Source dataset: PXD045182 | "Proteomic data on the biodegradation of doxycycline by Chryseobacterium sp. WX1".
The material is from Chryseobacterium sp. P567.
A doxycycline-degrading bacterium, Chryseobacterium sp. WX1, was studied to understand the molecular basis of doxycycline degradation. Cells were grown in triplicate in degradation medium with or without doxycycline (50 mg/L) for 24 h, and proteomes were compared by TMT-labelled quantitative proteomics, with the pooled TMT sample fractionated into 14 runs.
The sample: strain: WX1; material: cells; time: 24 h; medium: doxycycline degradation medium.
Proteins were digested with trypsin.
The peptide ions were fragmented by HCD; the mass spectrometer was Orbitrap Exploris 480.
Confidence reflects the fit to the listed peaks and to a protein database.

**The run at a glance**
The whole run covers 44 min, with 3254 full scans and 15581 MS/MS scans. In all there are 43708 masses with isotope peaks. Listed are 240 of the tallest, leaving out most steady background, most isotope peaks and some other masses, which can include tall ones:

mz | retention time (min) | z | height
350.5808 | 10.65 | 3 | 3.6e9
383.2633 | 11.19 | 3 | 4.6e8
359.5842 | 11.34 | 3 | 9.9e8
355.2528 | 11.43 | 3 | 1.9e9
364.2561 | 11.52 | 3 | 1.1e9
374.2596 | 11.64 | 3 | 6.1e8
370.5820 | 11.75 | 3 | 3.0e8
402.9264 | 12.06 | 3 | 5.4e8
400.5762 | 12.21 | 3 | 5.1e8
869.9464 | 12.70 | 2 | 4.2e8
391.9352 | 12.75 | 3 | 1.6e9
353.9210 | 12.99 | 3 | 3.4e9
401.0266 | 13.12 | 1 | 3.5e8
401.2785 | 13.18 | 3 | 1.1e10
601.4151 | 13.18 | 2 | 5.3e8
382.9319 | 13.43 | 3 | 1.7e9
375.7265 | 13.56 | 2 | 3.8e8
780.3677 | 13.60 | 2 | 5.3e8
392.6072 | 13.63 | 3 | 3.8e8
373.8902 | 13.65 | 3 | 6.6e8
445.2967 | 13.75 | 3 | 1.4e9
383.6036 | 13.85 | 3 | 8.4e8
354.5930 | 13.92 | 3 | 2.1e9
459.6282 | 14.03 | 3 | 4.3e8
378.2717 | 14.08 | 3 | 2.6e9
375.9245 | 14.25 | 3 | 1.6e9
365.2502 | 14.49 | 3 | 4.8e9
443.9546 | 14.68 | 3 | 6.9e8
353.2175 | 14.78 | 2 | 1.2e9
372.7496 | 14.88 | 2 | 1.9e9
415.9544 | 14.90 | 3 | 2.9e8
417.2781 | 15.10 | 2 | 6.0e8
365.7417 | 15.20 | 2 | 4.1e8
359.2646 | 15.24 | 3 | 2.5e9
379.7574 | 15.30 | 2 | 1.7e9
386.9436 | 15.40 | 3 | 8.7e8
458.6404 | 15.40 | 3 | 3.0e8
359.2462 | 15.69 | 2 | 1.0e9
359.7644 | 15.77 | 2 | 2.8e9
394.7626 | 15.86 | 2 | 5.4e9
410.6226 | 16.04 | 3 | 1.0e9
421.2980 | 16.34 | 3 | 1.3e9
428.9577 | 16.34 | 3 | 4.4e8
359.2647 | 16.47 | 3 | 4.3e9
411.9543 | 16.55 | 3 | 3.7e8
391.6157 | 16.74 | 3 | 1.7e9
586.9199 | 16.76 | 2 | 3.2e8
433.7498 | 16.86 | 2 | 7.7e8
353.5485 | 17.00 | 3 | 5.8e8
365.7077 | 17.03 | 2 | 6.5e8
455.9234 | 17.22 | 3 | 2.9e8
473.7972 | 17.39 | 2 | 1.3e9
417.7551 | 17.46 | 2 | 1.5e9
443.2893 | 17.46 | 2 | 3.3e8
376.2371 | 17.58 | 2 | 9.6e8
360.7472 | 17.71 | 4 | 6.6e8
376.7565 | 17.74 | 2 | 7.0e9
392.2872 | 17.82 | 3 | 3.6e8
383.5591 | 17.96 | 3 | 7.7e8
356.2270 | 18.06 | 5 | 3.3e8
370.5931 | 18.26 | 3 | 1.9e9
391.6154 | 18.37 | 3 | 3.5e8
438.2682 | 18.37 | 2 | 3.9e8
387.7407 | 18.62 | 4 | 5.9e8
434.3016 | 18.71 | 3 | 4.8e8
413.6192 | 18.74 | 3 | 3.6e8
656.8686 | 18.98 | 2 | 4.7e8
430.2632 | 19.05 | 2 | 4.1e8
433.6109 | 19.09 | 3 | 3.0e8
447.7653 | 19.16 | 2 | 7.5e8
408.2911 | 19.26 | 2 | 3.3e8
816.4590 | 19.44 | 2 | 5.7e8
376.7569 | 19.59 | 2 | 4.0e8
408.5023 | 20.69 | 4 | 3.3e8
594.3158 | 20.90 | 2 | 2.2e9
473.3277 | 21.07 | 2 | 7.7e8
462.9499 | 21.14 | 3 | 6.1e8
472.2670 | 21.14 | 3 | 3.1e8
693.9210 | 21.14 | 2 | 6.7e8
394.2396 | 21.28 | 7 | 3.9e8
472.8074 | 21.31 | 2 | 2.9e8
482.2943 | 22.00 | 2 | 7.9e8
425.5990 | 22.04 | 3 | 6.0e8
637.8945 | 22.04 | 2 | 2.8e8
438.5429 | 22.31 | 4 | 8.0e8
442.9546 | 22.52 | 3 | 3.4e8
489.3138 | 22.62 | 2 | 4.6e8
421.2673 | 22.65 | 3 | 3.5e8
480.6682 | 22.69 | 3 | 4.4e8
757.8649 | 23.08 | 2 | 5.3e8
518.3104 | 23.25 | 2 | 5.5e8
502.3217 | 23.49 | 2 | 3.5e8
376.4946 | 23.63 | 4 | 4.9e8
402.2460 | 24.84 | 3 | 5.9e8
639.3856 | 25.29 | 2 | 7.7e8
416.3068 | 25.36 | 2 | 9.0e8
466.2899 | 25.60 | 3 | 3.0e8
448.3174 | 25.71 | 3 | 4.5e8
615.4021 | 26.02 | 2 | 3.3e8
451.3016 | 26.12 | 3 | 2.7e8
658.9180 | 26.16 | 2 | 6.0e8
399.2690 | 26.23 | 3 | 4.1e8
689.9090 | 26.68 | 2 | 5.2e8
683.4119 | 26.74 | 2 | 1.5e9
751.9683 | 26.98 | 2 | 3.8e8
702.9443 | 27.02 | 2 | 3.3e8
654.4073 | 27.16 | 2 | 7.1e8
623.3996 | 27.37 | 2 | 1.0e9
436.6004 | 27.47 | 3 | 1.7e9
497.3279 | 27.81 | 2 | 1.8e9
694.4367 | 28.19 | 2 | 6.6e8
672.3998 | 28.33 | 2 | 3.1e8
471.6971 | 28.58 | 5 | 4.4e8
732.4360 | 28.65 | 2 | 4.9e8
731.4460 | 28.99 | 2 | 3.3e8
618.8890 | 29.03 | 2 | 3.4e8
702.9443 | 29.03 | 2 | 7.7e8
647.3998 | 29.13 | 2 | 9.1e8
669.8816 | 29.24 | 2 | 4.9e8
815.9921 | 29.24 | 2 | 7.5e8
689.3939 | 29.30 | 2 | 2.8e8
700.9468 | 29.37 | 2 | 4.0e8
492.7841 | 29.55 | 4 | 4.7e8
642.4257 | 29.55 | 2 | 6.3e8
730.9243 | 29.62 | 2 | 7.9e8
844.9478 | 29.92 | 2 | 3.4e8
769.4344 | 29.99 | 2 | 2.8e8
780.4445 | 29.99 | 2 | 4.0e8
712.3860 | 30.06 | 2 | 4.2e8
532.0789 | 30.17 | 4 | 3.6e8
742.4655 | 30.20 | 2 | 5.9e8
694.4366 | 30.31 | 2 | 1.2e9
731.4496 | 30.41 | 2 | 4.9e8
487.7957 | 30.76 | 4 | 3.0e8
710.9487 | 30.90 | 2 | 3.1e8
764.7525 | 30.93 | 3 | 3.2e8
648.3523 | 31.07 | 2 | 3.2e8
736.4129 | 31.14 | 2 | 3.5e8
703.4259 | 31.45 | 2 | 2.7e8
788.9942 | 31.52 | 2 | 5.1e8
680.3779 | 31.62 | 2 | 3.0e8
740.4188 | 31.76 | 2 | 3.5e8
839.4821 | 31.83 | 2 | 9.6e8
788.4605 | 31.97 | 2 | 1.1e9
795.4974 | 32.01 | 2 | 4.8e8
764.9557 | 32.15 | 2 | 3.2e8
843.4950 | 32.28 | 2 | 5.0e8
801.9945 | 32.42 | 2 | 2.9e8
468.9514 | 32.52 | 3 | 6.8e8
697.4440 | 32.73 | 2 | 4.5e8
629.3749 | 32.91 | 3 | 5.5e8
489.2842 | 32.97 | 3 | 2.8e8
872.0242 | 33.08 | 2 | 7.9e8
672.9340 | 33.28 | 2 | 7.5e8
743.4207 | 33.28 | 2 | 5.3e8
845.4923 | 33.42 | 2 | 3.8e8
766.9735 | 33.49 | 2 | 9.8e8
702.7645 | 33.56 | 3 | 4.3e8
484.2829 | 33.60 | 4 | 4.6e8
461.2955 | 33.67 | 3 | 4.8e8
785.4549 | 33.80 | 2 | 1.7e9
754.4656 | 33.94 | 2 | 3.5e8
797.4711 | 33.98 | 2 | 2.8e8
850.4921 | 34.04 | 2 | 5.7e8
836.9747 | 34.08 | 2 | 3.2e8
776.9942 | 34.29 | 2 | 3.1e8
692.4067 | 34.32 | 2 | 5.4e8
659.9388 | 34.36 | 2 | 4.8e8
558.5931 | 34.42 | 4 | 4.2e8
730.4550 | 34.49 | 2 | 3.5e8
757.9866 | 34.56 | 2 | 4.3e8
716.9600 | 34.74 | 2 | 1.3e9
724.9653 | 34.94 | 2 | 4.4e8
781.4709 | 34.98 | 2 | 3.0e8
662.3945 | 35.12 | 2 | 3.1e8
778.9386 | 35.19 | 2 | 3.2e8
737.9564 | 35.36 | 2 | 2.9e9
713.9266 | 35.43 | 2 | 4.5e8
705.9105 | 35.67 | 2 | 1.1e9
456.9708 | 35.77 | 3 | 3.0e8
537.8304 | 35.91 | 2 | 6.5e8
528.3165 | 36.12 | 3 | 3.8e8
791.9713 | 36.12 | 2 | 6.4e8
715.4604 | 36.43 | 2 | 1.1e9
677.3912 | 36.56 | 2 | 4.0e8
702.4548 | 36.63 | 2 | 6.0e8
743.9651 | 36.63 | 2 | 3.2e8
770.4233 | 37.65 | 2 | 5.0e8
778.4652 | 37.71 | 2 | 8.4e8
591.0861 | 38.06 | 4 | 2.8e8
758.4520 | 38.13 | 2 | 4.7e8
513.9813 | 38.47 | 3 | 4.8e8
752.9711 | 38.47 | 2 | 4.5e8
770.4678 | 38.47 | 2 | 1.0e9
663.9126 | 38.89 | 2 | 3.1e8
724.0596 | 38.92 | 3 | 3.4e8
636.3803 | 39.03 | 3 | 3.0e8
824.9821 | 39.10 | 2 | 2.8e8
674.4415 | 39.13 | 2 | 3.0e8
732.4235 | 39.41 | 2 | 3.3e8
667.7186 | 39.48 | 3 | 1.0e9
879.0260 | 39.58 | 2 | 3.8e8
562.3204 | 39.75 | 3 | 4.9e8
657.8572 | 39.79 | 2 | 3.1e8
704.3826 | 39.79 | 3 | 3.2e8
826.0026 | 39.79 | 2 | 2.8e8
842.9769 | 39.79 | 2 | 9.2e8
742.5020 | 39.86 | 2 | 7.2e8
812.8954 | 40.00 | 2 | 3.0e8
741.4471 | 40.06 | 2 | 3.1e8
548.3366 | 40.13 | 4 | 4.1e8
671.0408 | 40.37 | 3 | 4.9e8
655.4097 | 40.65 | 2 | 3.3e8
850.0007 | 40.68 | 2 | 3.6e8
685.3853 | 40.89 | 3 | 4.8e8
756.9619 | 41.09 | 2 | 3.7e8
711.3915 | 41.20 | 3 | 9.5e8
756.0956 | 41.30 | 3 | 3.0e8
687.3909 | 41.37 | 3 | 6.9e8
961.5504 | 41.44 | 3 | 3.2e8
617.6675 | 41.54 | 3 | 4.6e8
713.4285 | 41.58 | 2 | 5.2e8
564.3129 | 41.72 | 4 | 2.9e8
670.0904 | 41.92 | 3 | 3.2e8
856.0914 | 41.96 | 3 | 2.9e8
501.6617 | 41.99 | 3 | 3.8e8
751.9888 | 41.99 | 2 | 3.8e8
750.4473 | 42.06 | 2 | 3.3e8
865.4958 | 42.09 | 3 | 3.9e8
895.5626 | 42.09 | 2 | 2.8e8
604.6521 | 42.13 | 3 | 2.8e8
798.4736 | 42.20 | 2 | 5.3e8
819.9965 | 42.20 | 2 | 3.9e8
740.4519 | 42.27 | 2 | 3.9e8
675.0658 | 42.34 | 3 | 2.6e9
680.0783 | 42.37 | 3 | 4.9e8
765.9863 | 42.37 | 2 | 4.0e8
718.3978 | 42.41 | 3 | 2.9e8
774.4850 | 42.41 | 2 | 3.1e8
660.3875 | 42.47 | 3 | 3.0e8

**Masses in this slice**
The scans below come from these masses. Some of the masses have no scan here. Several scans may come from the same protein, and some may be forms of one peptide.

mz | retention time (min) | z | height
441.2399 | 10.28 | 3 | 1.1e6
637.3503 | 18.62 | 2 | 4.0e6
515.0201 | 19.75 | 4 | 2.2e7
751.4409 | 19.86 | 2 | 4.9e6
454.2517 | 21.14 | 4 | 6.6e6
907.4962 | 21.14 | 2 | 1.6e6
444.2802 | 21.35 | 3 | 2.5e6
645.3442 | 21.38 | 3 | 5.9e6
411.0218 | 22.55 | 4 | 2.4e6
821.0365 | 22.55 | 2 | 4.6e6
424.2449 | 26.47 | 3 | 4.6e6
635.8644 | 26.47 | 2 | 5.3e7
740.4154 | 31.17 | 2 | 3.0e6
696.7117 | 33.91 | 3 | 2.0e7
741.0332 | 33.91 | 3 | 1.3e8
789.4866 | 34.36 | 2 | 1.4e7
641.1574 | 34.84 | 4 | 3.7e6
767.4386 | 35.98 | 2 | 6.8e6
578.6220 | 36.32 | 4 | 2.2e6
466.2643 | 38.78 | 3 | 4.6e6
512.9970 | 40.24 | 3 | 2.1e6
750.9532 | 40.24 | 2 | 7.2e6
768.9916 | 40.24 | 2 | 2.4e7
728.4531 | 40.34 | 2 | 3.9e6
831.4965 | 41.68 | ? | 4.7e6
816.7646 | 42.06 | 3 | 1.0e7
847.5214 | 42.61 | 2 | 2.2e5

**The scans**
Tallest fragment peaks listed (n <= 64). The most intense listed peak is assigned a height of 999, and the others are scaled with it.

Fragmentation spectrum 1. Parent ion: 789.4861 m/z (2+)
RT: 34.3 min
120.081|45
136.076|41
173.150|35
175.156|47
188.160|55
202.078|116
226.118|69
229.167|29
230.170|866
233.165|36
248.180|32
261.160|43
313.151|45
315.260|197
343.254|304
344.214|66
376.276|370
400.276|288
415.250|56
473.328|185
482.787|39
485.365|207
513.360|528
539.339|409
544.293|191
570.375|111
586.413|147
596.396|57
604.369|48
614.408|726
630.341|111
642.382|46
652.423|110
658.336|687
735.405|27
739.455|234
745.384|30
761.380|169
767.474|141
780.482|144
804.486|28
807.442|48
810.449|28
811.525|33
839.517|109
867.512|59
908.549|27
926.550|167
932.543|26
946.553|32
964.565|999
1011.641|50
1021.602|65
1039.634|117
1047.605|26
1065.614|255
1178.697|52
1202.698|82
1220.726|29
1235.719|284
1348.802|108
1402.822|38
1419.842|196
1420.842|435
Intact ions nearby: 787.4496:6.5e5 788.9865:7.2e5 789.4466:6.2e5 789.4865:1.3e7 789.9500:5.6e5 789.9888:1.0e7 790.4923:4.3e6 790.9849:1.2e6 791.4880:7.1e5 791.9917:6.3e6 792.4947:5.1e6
Interpreted peaks:
376.276  y1
539.339  y2
652.423  y3
739.455  y4
867.512  y5
964.565  y6
482.787  y6++
1065.614  y7
1178.697  y8
1235.719  y9
343.254  b1
400.276  b2
513.360  b3
614.408  b4
839.517  b6
926.550  b7
1039.634  b8
1202.698  b9
946.553  y6-H2O
1047.605  y7-H2O
596.396  b4-H2O
315.260  a1
485.365  a3
586.413  a4
811.525  a6
1011.641  a8
780.482  parent-H2O++
226.118  PQ internal
313.151  PQS internal
136.076  Y immonium
230.170  tag ion
Proposed sequence: (+229.16)-LGLTPQSIYK(+229.16)
Conf.: high, 99%
Competing matches: nothing close

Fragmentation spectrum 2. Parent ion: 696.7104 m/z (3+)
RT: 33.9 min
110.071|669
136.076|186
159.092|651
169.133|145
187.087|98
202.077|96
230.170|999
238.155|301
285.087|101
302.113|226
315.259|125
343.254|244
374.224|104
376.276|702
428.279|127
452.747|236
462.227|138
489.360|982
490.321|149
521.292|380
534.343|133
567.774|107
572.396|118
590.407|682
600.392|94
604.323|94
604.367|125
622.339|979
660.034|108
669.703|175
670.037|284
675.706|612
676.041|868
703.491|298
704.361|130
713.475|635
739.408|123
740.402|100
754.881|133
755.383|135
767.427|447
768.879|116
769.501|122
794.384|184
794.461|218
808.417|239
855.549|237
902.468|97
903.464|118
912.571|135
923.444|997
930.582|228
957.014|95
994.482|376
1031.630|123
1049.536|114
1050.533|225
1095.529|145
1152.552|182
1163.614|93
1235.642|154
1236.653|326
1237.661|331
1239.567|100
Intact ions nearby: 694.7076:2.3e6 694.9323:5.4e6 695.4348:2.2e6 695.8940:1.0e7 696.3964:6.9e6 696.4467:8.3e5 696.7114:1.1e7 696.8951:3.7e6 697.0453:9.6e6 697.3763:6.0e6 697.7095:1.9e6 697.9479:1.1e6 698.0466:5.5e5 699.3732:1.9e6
Interpreted peaks:
376.276  y1
534.343  y3
794.461  y5
604.367  b4
767.427  b5
452.747  b6++
1049.536  b7-H2O
110.071  H immonium
136.076  Y immonium
230.170  tag ion
Proposed sequence: (+229.16)-GVFAYHYLNPYTGK(+229.16)
Conf.: low, 40%
Competing matches: other [low, 60%]

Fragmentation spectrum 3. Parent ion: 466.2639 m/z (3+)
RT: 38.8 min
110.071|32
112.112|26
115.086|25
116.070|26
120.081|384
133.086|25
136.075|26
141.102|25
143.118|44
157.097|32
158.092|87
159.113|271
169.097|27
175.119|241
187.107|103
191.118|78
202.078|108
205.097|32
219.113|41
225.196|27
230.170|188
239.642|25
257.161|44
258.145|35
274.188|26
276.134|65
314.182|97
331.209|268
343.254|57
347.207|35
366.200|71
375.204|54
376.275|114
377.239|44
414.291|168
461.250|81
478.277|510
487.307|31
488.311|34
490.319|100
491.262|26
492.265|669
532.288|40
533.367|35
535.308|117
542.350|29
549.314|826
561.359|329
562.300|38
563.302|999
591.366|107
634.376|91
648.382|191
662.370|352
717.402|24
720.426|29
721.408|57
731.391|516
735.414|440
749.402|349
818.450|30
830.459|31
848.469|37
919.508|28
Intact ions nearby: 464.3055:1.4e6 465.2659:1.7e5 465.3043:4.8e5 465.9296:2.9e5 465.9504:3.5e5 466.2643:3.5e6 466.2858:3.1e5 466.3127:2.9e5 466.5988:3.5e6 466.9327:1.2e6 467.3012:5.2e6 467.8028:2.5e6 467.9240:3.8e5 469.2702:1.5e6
Interpreted peaks:
175.119  y1
274.188  y2
331.209  y3
478.277  y4
239.642  y4++
549.314  y5
648.382  y6
735.414  y7
377.239  b1
492.265  b2
563.302  b3
662.370  b4
749.402  b5
848.469  b6
919.508  b7
158.092  y1-NH3
257.161  y2-NH3
314.182  y3-NH3
461.250  y4-NH3
532.288  y5-NH3
717.402  y7-H2O
731.391  b5-H2O
830.459  b6-H2O
535.308  a3
634.376  a4
721.408  a5
157.097  GV internal
159.113  VS-CO internal
169.097  VS-H2O internal
187.107  VS internal
191.118  AF-CO internal
205.097  FG internal
219.113  AF internal
258.145  AVS internal
276.134  AFG internal
375.204  VAFG internal
120.081  F immonium
230.170  tag ion
Proposed sequence: (+229.16)-FDAVSVAFGVR
Conf.: high, 99%
Competing matches: nothing close

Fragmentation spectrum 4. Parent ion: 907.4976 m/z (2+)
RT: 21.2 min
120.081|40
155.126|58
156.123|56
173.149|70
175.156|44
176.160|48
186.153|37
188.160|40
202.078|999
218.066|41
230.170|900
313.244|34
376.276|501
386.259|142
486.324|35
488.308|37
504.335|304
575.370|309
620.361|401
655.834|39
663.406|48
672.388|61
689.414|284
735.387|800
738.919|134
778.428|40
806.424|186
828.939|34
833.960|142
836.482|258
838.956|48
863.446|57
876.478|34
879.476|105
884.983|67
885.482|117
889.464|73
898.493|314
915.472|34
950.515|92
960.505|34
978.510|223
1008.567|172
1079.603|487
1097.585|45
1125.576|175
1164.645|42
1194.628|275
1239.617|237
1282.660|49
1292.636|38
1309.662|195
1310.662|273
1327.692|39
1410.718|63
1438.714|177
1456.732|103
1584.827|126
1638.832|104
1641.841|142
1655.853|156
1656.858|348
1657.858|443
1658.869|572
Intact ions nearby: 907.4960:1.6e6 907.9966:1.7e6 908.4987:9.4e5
Interpreted peaks:
376.276  y1
504.335  y2
575.370  y3
689.414  y4
836.482  y5
1008.567  y7
1079.603  y8
1194.628  y9
1309.662  y10
833.960  y11++
620.361  b3
735.387  b4
806.424  b5
978.510  b7
1125.576  b8
1239.617  b9
1310.662  b10
655.834  b10++
1438.714  b11
486.324  y2-H2O
672.388  y4-NH3
488.308  b2-NH3
889.464  b6-H2O
960.505  b7-H2O
1292.636  b10-H2O
778.428  a5
950.515  a7
1097.585  a8
1282.660  a10
1410.718  a11
898.493  parent-H2O++
120.081  F immonium
230.170  tag ion
Proposed sequence: FK(+229.16)DDATAFNAQK(+229.16)
Conf.: high, 99%
Competing matches: nothing close

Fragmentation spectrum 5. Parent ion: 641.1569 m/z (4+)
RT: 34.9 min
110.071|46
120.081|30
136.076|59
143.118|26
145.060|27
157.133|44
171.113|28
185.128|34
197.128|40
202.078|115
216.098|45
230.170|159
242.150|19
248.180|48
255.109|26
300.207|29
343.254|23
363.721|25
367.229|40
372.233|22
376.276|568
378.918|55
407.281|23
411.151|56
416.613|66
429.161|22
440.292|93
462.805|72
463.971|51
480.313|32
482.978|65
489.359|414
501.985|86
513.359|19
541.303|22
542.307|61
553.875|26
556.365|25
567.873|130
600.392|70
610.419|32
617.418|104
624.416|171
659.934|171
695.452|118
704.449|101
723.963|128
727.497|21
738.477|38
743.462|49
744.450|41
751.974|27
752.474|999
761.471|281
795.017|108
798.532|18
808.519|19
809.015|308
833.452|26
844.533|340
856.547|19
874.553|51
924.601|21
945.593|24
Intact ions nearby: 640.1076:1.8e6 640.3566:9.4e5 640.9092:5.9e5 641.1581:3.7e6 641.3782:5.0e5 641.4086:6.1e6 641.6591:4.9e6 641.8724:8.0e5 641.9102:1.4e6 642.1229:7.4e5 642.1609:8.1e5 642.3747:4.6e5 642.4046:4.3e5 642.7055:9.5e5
Interpreted peaks:
376.276  y1
489.359  y2
617.418  y3
704.449  y4
761.471  y5
874.553  y6
945.593  y7
367.229  b1
480.313  b2
924.601  b4
462.805  b4++
567.873  b6++
378.918  b6+++
624.416  b7++
416.613  b7+++
659.934  b8++
440.292  b8+++
695.452  b9++
463.971  b9+++
723.963  b10++
482.978  b10+++
752.474  b11++
501.985  b11+++
809.015  b12++
844.533  b13++
600.392  y3-NH3
743.462  y5-H2O
744.450  y5-NH3
372.233  y5-H2O++
856.547  y6-H2O
143.118  GI-CO internal
145.060  GS internal
157.133  IA-CO internal
171.113  GI internal
185.128  IA internal
216.098  SQ internal
242.150  QI internal
110.071  H immonium
230.170  tag ion
Proposed sequence: (+229.16)-HISK(+229.16)PLIAAGGIALGSQIK(+229.16)
Conf.: high, 99%
Competing matches: nothing close

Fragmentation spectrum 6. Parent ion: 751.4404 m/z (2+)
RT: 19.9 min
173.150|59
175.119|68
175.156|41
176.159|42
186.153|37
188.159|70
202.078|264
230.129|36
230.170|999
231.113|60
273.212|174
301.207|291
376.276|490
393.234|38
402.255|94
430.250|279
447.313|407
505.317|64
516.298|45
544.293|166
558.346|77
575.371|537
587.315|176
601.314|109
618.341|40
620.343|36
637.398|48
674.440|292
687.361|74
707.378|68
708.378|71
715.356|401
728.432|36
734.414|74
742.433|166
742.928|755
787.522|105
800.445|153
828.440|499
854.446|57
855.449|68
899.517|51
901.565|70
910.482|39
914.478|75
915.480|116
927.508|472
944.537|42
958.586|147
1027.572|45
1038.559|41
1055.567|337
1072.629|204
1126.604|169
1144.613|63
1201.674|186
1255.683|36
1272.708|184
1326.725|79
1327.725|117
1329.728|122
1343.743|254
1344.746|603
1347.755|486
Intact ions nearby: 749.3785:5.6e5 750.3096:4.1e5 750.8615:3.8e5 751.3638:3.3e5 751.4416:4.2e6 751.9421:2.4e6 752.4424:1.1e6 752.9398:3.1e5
Interpreted peaks:
376.276  y1
447.313  y2
575.371  y3
674.440  y4
787.522  y5
901.565  y6
958.586  y7
1072.629  y8
1201.674  y9
301.207  b1
430.250  b2
544.293  b3
601.314  b4
715.356  b5
828.440  b6
927.508  b7
1055.567  b8
1126.604  b9
558.346  y3-NH3
910.482  b7-NH3
273.212  a1
402.255  a2
516.298  a3
687.361  a5
800.445  a6
899.517  a7
1027.572  a8
742.433  parent-H2O++
742.928  parent-NH3++
230.170  tag ion
Proposed sequence: (+229.16)-AENGNLVQAK(+229.16)
Conf.: high, 99%
Competing matches: nothing close

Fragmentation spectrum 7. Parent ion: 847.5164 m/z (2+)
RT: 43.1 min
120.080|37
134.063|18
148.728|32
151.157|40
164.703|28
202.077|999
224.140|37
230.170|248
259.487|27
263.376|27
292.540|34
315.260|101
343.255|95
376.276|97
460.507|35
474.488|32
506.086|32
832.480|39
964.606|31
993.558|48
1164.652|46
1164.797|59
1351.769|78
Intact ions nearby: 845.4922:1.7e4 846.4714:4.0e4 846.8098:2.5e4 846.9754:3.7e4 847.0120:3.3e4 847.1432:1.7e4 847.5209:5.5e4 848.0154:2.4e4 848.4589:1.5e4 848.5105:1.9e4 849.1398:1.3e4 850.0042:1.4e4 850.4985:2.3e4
Interpreted peaks: no assignments
Proposed sequence: no confident match

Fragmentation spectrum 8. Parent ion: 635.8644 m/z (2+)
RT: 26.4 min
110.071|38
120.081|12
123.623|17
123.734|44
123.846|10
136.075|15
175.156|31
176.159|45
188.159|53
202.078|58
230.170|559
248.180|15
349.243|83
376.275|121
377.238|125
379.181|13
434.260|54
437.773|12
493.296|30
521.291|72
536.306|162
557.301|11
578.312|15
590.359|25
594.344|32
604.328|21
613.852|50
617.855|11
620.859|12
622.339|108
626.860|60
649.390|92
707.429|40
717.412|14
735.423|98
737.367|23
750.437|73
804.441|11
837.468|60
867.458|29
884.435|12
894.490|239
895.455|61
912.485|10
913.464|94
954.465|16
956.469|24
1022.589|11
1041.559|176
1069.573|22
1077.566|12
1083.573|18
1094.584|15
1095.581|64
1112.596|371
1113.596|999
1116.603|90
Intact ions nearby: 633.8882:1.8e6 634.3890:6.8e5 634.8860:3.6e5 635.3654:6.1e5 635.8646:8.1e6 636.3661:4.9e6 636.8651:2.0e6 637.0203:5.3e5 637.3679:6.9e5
Interpreted peaks:
376.275  y1
536.306  y2
649.390  y3
750.437  y4
837.468  y5
894.490  y6
377.238  b1
434.260  b2
521.291  b3
622.339  b4
735.423  b5
895.455  b6
604.328  b4-H2O
717.412  b5-H2O
349.243  a1
493.296  a3
594.344  a4
707.429  a5
867.458  a6
626.860  parent-H2O++
120.081  F immonium
230.170  tag ion
Proposed sequence: (+229.16)-FGSTLC(+57.02)K(+229.16)
Conf.: high, 99%
Competing matches: nothing close

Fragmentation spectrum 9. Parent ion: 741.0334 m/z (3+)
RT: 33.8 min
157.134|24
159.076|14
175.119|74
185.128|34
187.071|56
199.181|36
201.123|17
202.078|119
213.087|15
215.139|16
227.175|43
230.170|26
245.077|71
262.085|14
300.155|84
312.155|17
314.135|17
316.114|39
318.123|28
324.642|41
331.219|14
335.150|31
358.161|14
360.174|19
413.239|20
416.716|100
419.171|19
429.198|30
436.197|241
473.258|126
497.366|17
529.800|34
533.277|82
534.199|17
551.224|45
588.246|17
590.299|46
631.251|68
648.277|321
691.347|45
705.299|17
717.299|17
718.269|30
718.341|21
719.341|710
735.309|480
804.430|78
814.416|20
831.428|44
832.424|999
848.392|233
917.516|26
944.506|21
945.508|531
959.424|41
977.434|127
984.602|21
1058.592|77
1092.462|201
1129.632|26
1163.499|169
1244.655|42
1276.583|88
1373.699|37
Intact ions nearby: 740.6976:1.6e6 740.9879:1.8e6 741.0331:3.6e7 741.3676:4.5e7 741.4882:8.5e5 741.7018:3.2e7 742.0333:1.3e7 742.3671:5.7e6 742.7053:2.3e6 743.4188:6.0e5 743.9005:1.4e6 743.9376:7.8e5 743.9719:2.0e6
Interpreted peaks:
175.119  y1
335.150  y2
436.197  y3
551.224  y4
648.277  y5
324.642  y5++
735.309  y6
848.392  y7
977.434  y8
1092.462  y9
1163.499  y10
1276.583  y11
331.219  b1
533.277  b3
590.299  b4
719.341  b5
832.424  b6
945.508  b7
1058.592  b8
1129.632  b9
1244.655  b10
1373.699  b11
318.123  y2-NH3
419.171  y3-NH3
534.199  y4-NH3
631.251  y5-NH3
717.299  y6-H2O
959.424  y8-H2O
814.416  b6-H2O
691.347  a5
804.430  a6
917.516  a7
157.134  LA-CO internal
159.076  GE-CO internal
185.128  LA internal
187.071  GE internal
199.181  II-CO internal
201.123  IS internal
213.087  PD internal
227.175  II internal
245.077  DE internal
262.085  TC(+57.02) internal
300.155  GEI internal
314.135  PDT internal
316.114  ADE internal
358.161  DEI internal
413.239  GEII internal
429.198  LADE internal
230.170  tag ion
Proposed sequence: (+229.16)-TSDGEIILADEISPDTC(+57.02)R
Conf.: high, 99%
Competing matches: nothing close

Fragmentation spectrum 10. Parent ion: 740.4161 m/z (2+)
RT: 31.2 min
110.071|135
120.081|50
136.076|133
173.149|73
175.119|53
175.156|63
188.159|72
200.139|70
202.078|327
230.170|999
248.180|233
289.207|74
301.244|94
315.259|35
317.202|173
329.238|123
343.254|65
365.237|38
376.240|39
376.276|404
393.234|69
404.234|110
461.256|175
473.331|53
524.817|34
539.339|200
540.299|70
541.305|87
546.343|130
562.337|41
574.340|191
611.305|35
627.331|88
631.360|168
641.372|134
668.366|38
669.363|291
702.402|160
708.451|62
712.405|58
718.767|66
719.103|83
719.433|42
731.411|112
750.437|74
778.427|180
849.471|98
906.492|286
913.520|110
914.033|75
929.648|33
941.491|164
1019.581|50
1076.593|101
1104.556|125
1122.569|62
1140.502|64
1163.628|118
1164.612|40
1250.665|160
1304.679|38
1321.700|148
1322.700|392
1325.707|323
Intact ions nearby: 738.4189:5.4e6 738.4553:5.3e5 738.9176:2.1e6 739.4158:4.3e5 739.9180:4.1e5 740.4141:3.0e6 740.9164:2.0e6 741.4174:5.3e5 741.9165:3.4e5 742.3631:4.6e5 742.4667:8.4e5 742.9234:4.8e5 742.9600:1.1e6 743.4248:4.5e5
Interpreted peaks:
376.276  y1
539.339  y2
702.402  y3
849.471  y4
906.492  y5
1019.581  y6
1076.593  y7
1163.628  y8
317.202  b1
404.234  b2
461.256  b3
574.340  b4
631.360  b5
778.427  b6
941.491  b7
1104.556  b8
289.207  a1
376.240  a2
546.343  a4
750.437  a6
731.411  parent-H2O++
120.081  F immonium
136.076  Y immonium
230.170  tag ion
Proposed sequence: (+229.16)-SSGIGFYYK(+229.16)
Conf.: high, 99%
Competing matches: nothing close

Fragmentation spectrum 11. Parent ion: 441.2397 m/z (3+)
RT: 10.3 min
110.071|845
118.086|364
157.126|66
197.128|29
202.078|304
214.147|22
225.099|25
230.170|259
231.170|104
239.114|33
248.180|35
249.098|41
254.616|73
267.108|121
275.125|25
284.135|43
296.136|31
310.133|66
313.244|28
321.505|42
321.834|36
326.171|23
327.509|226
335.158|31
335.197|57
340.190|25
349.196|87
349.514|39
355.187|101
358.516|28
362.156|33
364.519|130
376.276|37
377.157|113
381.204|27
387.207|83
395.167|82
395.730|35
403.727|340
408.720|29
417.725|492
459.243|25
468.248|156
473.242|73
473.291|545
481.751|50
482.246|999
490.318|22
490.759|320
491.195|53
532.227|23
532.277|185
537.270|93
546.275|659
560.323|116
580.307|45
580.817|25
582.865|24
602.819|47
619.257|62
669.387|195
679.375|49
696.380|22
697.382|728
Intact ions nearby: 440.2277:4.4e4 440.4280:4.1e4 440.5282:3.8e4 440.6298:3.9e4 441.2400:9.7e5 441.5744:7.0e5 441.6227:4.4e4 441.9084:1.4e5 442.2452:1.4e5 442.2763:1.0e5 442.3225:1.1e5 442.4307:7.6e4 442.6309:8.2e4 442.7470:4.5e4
Interpreted peaks:
118.086  y1
231.170  y2
473.291  b2
560.323  b3
697.382  b4
349.196  b4++
417.725  b5++
482.246  b6++
546.275  b7++
602.819  b8++
679.375  b4-H2O
340.190  b4-H2O++
408.720  b5-H2O++
473.242  b6-H2O++
537.270  b7-H2O++
669.387  a4
225.099  SH internal
239.114  HE-CO internal
249.098  HE-H2O internal
267.108  HE internal
275.125  HH internal
362.156  SHH internal
377.157  HEQ-H2O internal
395.167  HEQ internal
532.227  HHEQ internal
110.071  H immonium
230.170  tag ion
Proposed sequence: K(+229.16)DSHHEQLV
Conf.: low, 55%
Competing matches: (+229.16)-KDSHHEQLV [very low, 35%]
Localization is not certain.

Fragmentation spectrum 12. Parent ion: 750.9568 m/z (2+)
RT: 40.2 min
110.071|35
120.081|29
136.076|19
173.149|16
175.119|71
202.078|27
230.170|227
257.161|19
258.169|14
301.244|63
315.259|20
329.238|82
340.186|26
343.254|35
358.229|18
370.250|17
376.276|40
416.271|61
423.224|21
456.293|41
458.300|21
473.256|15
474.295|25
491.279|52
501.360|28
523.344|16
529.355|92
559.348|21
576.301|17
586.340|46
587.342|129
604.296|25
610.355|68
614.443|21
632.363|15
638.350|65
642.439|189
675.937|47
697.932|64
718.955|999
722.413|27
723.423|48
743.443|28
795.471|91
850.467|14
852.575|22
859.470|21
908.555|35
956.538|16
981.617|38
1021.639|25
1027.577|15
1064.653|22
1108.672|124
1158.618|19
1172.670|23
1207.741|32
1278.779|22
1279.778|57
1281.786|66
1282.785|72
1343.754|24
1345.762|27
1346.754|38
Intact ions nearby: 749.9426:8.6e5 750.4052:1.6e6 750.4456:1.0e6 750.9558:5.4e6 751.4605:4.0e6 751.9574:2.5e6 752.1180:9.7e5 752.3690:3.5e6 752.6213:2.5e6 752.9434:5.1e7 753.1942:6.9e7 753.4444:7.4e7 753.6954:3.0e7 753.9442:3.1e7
Interpreted peaks:
175.119  y1
859.470  y7
1172.670  y10
329.238  b1
416.271  b2
529.355  b3
642.439  b4
852.575  b6
981.617  b7
257.161  y2-NH3
456.293  y4-CH4SO
795.471  y7-CH4SO
908.555  y8-CH4SO
1021.639  y9-CH4SO
1108.672  y10-CH4SO
1064.653  b8-CH4SO
301.244  a1
501.360  a3
614.443  a4
718.955  parent-CH4SO++
230.170  tag ion
Proposed sequence: (+229.16)-VSIIPLEM(+15.99)VVR
Conf.: high, 99%
Competing matches: nothing close

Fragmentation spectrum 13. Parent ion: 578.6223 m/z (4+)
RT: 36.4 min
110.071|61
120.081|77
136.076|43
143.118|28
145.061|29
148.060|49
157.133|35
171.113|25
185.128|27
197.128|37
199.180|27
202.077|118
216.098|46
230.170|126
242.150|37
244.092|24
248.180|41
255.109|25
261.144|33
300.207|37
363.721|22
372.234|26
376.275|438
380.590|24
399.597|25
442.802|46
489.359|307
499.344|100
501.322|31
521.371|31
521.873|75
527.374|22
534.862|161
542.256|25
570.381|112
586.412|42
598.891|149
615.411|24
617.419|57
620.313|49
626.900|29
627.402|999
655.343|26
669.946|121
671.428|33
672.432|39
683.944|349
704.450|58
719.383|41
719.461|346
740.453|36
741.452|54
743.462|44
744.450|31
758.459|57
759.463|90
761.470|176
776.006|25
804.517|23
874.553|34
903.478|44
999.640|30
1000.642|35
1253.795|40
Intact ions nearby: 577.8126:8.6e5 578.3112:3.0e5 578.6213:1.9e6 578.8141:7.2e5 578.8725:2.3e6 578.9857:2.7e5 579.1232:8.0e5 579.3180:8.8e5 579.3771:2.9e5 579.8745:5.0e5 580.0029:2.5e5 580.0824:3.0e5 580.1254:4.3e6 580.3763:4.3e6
Relative to scan 5, this peptide measures about 250.14 Da lighter. Shared peaks include scan 5's y1, y2, y3, y4, y5 and y6. Shifted by that mass, divided by the ion's charge: scan 5's b6++ to 442.802 (b4++ here), b7++ to 499.344 (b5++ here), b8++ to 534.862 (b6++ here), b9++ to 570.381 (b7++ here), b10++ to 598.891 (b8++ here).
Interpreted peaks:
376.275  y1
489.359  y2
617.419  y3
704.450  y4
761.470  y5
874.553  y6
442.802  b4++
499.344  b5++
534.862  b6++
570.381  b7++
598.891  b8++
1253.795  b9
627.402  b9++
683.944  b10++
719.461  b11++
776.006  b12++
804.517  b13++
743.462  y5-H2O
744.450  y5-NH3
372.234  y5-H2O++
143.118  GI-CO internal
145.061  GS internal
157.133  IA-CO internal
171.113  GI internal
185.128  IA internal
216.098  SQ internal
242.150  QI internal
230.170  tag ion
Proposed sequence: (+229.16)-SK(+229.16)PLIAAGGIALGSQIK(+229.16)
Conf.: high, 99%
Competing matches: nothing close

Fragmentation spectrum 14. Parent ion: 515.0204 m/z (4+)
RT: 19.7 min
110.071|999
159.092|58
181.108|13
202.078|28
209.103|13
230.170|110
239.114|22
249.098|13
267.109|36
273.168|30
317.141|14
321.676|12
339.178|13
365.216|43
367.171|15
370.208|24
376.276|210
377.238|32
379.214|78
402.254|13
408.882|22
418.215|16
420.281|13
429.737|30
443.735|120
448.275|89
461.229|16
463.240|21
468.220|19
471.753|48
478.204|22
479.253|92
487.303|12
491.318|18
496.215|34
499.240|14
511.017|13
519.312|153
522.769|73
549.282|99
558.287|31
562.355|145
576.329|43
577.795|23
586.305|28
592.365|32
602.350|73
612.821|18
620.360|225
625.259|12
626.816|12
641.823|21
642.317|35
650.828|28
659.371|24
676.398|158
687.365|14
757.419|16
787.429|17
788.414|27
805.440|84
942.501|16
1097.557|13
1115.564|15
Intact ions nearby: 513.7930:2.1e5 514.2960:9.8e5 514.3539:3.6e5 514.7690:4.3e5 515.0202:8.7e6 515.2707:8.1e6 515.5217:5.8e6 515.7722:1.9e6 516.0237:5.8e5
Interpreted peaks:
376.276  y1
562.355  y2
676.398  y3
805.440  y4
942.501  y5
471.753  y5++
586.305  y8++
650.828  y9++
377.238  b1
448.275  b2
519.312  b3
620.360  b4
757.419  b5
379.214  b5++
443.735  b6++
479.253  b7++
522.769  b8++
1115.564  b9
558.287  b9++
626.816  b10++
418.215  b10+++
461.229  b11+++
499.240  b12+++
273.168  y2-NH3++
659.371  y3-NH3
787.429  y4-H2O
788.414  y4-NH3
463.240  y5-NH3++
577.795  y8-NH3++
641.823  y9-H2O++
642.317  y9-NH3++
602.350  b4-H2O
370.208  b5-H2O++
1097.557  b9-H2O
549.282  b9-H2O++
420.281  a2
491.318  a3
592.365  a4
181.108  AH-CO internal
209.103  AH internal
239.114  TH internal
249.098  HE-H2O internal
267.109  HE internal
367.171  ASAH internal
110.071  H immonium
159.092  W immonium
230.170  tag ion
Proposed sequence: (+229.16)-FAATHEASAHENWK(+229.16)
Conf.: high, 99%
Competing matches: nothing close

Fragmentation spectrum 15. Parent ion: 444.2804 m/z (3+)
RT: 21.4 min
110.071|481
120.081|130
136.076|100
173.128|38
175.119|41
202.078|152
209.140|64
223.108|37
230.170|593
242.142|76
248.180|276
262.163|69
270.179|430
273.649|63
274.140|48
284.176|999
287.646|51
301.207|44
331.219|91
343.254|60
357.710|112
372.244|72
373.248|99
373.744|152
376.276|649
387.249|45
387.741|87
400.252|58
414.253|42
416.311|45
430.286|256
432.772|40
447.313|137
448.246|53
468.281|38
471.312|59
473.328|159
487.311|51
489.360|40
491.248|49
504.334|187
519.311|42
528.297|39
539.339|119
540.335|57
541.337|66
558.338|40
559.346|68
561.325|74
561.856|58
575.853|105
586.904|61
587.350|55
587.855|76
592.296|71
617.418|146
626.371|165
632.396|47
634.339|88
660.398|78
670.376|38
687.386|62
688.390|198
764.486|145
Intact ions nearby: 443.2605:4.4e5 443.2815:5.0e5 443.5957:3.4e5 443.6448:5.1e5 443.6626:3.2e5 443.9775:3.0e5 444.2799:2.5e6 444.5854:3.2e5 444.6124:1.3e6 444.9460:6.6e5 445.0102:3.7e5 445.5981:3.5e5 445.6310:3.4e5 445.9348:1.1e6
Interpreted peaks:
376.276  y1
504.334  y2
617.418  y3
764.486  y4
343.254  b1
430.286  b2
284.176  b3++
357.710  b4++
414.253  b5++
487.311  y2-NH3
110.071  H immonium
120.081  F immonium
230.170  tag ion
Proposed sequence: (+229.16)-ISHFLQK(+229.16)
Conf.: fairly high, 90%
Competing matches: nothing close

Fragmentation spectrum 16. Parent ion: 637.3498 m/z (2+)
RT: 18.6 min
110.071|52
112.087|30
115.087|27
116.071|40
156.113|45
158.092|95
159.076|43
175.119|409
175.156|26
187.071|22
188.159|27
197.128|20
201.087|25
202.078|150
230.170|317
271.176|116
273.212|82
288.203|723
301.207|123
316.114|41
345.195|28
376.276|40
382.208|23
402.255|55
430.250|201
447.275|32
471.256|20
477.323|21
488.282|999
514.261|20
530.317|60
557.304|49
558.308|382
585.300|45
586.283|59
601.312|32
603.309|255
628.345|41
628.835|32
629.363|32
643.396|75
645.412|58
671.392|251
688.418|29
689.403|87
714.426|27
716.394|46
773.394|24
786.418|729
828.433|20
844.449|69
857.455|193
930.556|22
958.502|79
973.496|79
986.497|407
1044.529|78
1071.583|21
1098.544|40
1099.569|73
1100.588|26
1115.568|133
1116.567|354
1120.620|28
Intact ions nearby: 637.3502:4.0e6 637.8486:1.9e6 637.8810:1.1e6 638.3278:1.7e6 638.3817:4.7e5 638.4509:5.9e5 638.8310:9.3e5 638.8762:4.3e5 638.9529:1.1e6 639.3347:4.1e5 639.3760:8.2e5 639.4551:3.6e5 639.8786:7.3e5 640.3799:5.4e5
Interpreted peaks:
175.119  y1
288.203  y2
488.282  y4
603.309  y5
716.394  y6
844.449  y7
973.496  y8
301.207  b1
430.250  b2
558.308  b3
671.392  b4
786.418  b5
857.455  b6
986.497  b7
158.092  y1-NH3
271.176  y2-NH3
471.256  y4-NH3
585.300  y5-H2O
586.283  y5-NH3
273.212  a1
402.255  a2
530.317  a3
643.396  a4
958.502  a7
628.345  parent-H2O++
628.835  parent-NH3++
159.076  N(+0.98)A-CO internal
187.071  N(+0.98)A internal
201.087  AE internal
316.114  N(+0.98)AE internal
112.087  R-NH3 immonium
230.170  tag ion
Proposed sequence: (+229.16)-AEQIN(+0.98)AEIR
Conf.: high, 99%
Competing matches: nothing close

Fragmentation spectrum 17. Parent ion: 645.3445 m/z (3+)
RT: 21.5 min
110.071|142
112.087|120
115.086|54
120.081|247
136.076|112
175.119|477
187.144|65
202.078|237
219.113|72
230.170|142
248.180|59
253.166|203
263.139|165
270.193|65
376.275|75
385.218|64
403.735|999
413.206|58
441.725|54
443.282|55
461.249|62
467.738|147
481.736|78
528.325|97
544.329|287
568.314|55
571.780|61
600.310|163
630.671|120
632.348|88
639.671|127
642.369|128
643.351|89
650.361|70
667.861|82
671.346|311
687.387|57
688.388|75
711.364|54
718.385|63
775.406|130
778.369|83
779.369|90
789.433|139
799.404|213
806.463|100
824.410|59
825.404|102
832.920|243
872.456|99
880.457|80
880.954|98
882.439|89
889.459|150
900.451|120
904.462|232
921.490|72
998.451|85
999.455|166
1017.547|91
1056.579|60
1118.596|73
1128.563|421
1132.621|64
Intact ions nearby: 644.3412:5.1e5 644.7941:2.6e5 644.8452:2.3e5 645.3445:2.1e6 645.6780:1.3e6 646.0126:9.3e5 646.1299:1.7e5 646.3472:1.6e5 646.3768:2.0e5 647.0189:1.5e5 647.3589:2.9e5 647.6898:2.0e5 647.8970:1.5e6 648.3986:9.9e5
Interpreted peaks:
175.119  y1
806.463  y6
403.735  y6++
921.490  y7
461.249  y7++
568.314  y9++
632.348  y10++
667.861  y11++
718.385  y12++
775.406  y13++
832.920  y14++
270.193  b2
385.218  b3
600.310  b5
671.346  b6
799.404  b7
900.451  b8
1128.563  b10
880.457  b15++
528.325  y4-NH3
642.369  y5-NH3
789.433  y6-NH3
904.462  y7-NH3
1017.547  y8-NH3
1118.596  y9-NH3
824.410  y14-NH3++
253.166  b2-NH3
882.439  b8-H2O
441.725  b8-H2O++
643.351  a6
872.456  a8
639.671  parent-NH3+++
112.087  R-NH3 immonium
120.081  F immonium
880.954  b15++ M+1
Proposed sequence: LRDNTAQTLDFNTLRR
Conf.: high, 99%
Competing matches: nothing close

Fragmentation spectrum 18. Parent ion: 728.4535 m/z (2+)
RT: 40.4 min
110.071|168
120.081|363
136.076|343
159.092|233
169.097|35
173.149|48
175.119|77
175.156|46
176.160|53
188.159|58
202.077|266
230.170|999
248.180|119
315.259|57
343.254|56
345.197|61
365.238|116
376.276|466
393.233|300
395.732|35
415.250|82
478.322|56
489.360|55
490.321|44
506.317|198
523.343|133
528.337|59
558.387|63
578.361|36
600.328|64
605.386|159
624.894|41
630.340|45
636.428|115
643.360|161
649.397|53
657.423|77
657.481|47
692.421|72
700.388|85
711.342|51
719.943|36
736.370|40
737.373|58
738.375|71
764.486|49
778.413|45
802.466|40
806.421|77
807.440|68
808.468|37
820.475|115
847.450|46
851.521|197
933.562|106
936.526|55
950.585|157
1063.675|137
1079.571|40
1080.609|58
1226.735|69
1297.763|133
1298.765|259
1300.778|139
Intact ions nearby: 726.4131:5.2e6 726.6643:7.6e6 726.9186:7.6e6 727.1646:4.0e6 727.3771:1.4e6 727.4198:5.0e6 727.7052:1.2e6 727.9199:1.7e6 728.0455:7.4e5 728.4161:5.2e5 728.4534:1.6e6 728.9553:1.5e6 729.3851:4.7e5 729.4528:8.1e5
Interpreted peaks:
376.276  y1
523.343  y2
636.428  y3
764.486  y4
851.521  y5
950.585  y6
1063.675  y7
393.233  b1
506.317  b2
605.386  b3
692.421  b4
820.475  b5
933.562  b6
802.466  b5-H2O
365.238  a1
478.322  a2
719.943  parent-NH3++
120.081  F immonium
136.076  Y immonium
230.170  tag ion
Proposed sequence: (+229.16)-YIVSQLFK(+229.16)
Conf.: high, 99%
Competing matches: nothing close

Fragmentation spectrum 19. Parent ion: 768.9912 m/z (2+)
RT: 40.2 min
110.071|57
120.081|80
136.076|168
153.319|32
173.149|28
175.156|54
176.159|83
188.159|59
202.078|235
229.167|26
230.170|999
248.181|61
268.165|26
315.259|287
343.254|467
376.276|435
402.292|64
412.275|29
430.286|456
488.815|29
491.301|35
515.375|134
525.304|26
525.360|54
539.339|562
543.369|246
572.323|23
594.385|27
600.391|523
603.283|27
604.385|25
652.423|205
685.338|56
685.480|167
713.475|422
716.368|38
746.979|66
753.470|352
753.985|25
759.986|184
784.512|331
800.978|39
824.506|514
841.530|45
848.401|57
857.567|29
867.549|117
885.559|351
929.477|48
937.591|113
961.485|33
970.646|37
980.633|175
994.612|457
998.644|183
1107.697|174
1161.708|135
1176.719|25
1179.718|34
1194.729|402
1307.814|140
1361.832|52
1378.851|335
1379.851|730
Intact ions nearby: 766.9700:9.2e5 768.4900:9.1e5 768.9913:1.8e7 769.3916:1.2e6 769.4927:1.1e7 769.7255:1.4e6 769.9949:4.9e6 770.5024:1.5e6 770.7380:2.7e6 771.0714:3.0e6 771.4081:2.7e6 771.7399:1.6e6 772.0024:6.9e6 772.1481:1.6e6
Interpreted peaks:
376.276  y1
539.339  y2
652.423  y3
753.470  y4
824.506  y5
937.591  y6
994.612  y7
1107.697  y8
1194.729  y9
343.254  b1
430.286  b2
543.369  b3
600.391  b4
713.475  b5
784.512  b6
885.559  b7
998.644  b8
1161.708  b9
1176.719  y9-H2O
412.275  b2-H2O
525.360  b3-H2O
867.549  b7-H2O
980.633  b8-H2O
315.259  a1
402.292  a2
515.375  a3
685.480  a5
857.567  a7
970.646  a8
759.986  parent-H2O++
136.076  Y immonium
230.170  tag ion
Proposed sequence: (+229.16)-LSLGIATIYK(+229.16)
Conf.: high, 99%
Competing matches: nothing close

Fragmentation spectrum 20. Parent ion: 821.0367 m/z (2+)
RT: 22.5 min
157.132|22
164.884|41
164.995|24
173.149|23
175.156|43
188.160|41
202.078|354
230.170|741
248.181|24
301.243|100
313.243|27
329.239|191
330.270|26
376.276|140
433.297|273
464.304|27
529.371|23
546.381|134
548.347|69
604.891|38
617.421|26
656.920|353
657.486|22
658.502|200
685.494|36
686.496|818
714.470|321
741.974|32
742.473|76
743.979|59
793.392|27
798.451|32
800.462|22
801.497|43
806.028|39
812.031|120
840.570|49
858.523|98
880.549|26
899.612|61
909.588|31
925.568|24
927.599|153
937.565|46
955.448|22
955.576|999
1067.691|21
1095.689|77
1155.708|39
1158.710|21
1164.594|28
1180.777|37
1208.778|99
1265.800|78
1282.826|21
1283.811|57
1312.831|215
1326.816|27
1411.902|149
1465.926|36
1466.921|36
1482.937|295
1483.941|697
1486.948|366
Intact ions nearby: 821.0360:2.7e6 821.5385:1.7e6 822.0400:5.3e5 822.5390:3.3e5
Interpreted peaks:
376.276  y1
433.297  y2
546.381  y3
617.421  y4
714.470  y5
801.497  y6
858.523  y7
955.576  y8
1312.831  y9
656.920  y9++
329.239  b1
686.496  b2
840.570  b4
927.599  b5
464.304  b5++
1095.689  b7
548.347  b7++
1208.778  b8
604.891  b8++
1265.800  b9
937.565  y8-H2O
909.588  b5-H2O
301.243  a1
658.502  a2
899.612  a5
1067.691  a7
1180.777  a8
812.031  parent-H2O++
230.170  tag ion
Proposed sequence: (+229.16)-VK(+229.16)PGSPALGK(+229.16)
Conf.: high, 99%
Competing matches: nothing close

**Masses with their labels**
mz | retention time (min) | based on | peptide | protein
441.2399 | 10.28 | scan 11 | K(+229.16)DSHHEQLV (site uncertain) | PepSY domain-containing protein (A0A411DKS8)
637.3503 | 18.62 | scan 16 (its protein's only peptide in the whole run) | (+229.16)-AEQIN(+0.98)AEIR | DNA-directed RNA polymerase subunit omega (A0A1Z3W5T2) (rests on one peptide)
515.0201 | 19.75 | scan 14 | (+229.16)-FAATHEASAHENWK(+229.16) | Nitronate monooxygenase (A0A411DU54)
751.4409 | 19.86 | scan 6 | (+229.16)-AENGNLVQAK(+229.16) | T9SS type A sorting domain-containing protein (A0A411DSN7)
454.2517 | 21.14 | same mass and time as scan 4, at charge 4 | FK(+229.16)DDATAFNAQK(+229.16) | purC
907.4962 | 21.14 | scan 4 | FK(+229.16)DDATAFNAQK(+229.16) | purC
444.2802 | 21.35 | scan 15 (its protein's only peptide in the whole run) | (+229.16)-ISHFLQK(+229.16) | Alpha-2-macroglobulin family protein (A0AAJ1R4E4) (rests on one peptide)
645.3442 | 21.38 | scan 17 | LRDNTAQTLDFNTLRR | T9SS type A sorting domain-containing protein (A0A411DSN7)
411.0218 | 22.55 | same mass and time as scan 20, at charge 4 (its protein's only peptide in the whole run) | (+229.16)-VK(+229.16)PGSPALGK(+229.16) | Right-handed parallel beta-helix repeat-containing protein (A0A411DHS1) (rests on one peptide)
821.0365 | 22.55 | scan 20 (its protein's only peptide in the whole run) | (+229.16)-VK(+229.16)PGSPALGK(+229.16) | Right-handed parallel beta-helix repeat-containing protein (A0A411DHS1) (rests on one peptide)
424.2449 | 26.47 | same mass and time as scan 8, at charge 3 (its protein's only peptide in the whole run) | (+229.16)-FGSTLC(+57.02)K(+229.16) | paaJ (rests on one peptide)
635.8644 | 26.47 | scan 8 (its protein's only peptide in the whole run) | (+229.16)-FGSTLC(+57.02)K(+229.16) | paaJ (rests on one peptide)
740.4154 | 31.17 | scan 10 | (+229.16)-SSGIGFYYK(+229.16) | T9SS type A sorting domain-containing protein (A0A411DSN7)
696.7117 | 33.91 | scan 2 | (+229.16)-GVFAYHYLNPYTGK(+229.16) (only a guess) | PepSY domain-containing protein (A0A411DKS8), if the peptide is right
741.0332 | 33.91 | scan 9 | (+229.16)-TSDGEIILADEISPDTC(+57.02)R | purC
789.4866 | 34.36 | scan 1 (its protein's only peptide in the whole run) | (+229.16)-LGLTPQSIYK(+229.16) | panB (rests on one peptide)
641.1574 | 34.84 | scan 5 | (+229.16)-HISK(+229.16)PLIAAGGIALGSQIK(+229.16) | Nitronate monooxygenase (A0A411DU54)
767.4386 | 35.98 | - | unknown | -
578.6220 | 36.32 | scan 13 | (+229.16)-SK(+229.16)PLIAAGGIALGSQIK(+229.16) | Nitronate monooxygenase (A0A411DU54)
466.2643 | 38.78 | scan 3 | (+229.16)-FDAVSVAFGVR | menG
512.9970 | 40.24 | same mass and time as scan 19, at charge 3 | (+229.16)-LSLGIATIYK(+229.16) | menG
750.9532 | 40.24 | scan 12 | (+229.16)-VSIIPLEM(+15.99)VVR | purC
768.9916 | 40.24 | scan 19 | (+229.16)-LSLGIATIYK(+229.16) | menG
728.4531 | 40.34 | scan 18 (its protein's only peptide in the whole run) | (+229.16)-YIVSQLFK(+229.16) | TetR/AcrR family transcriptional regulator (A0A1Z3W6F7) (rests on one peptide)
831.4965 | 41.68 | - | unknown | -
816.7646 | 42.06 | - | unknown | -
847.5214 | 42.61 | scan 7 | unknown | -

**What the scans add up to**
- Scans 3 and 19: 2 peptides of Demethylmenaquinone methyltransferase (menG, A0A0N0IXK3, Chryseobacterium indologenes). These scans cover residues 128-138 and 231-240 of its 243 residues.
- Scans 4, 9 and 12: 3 peptides of Phosphoribosylaminoimidazole-succinocarboxamide synthase (purC, A0A5R9PVF7, Chryseobacterium indologenes). These scans cover residues 29-40, 85-95 and 184-201 of its 240 residues.
- Scans 5, 13 and 14: 3 peptides of Nitronate monooxygenase (EU348_16515, A0A411DU54, Chryseobacterium indologenes). These scans cover residues 165-183 and 199-212 of its 314 residues.
- Scans 6, 10 and 17: 3 peptides of T9SS type A sorting domain-containing protein (EU348_20210, A0A411DSN7, Chryseobacterium indologenes). These scans cover residues 370-385 and 527-545 of its 657 residues.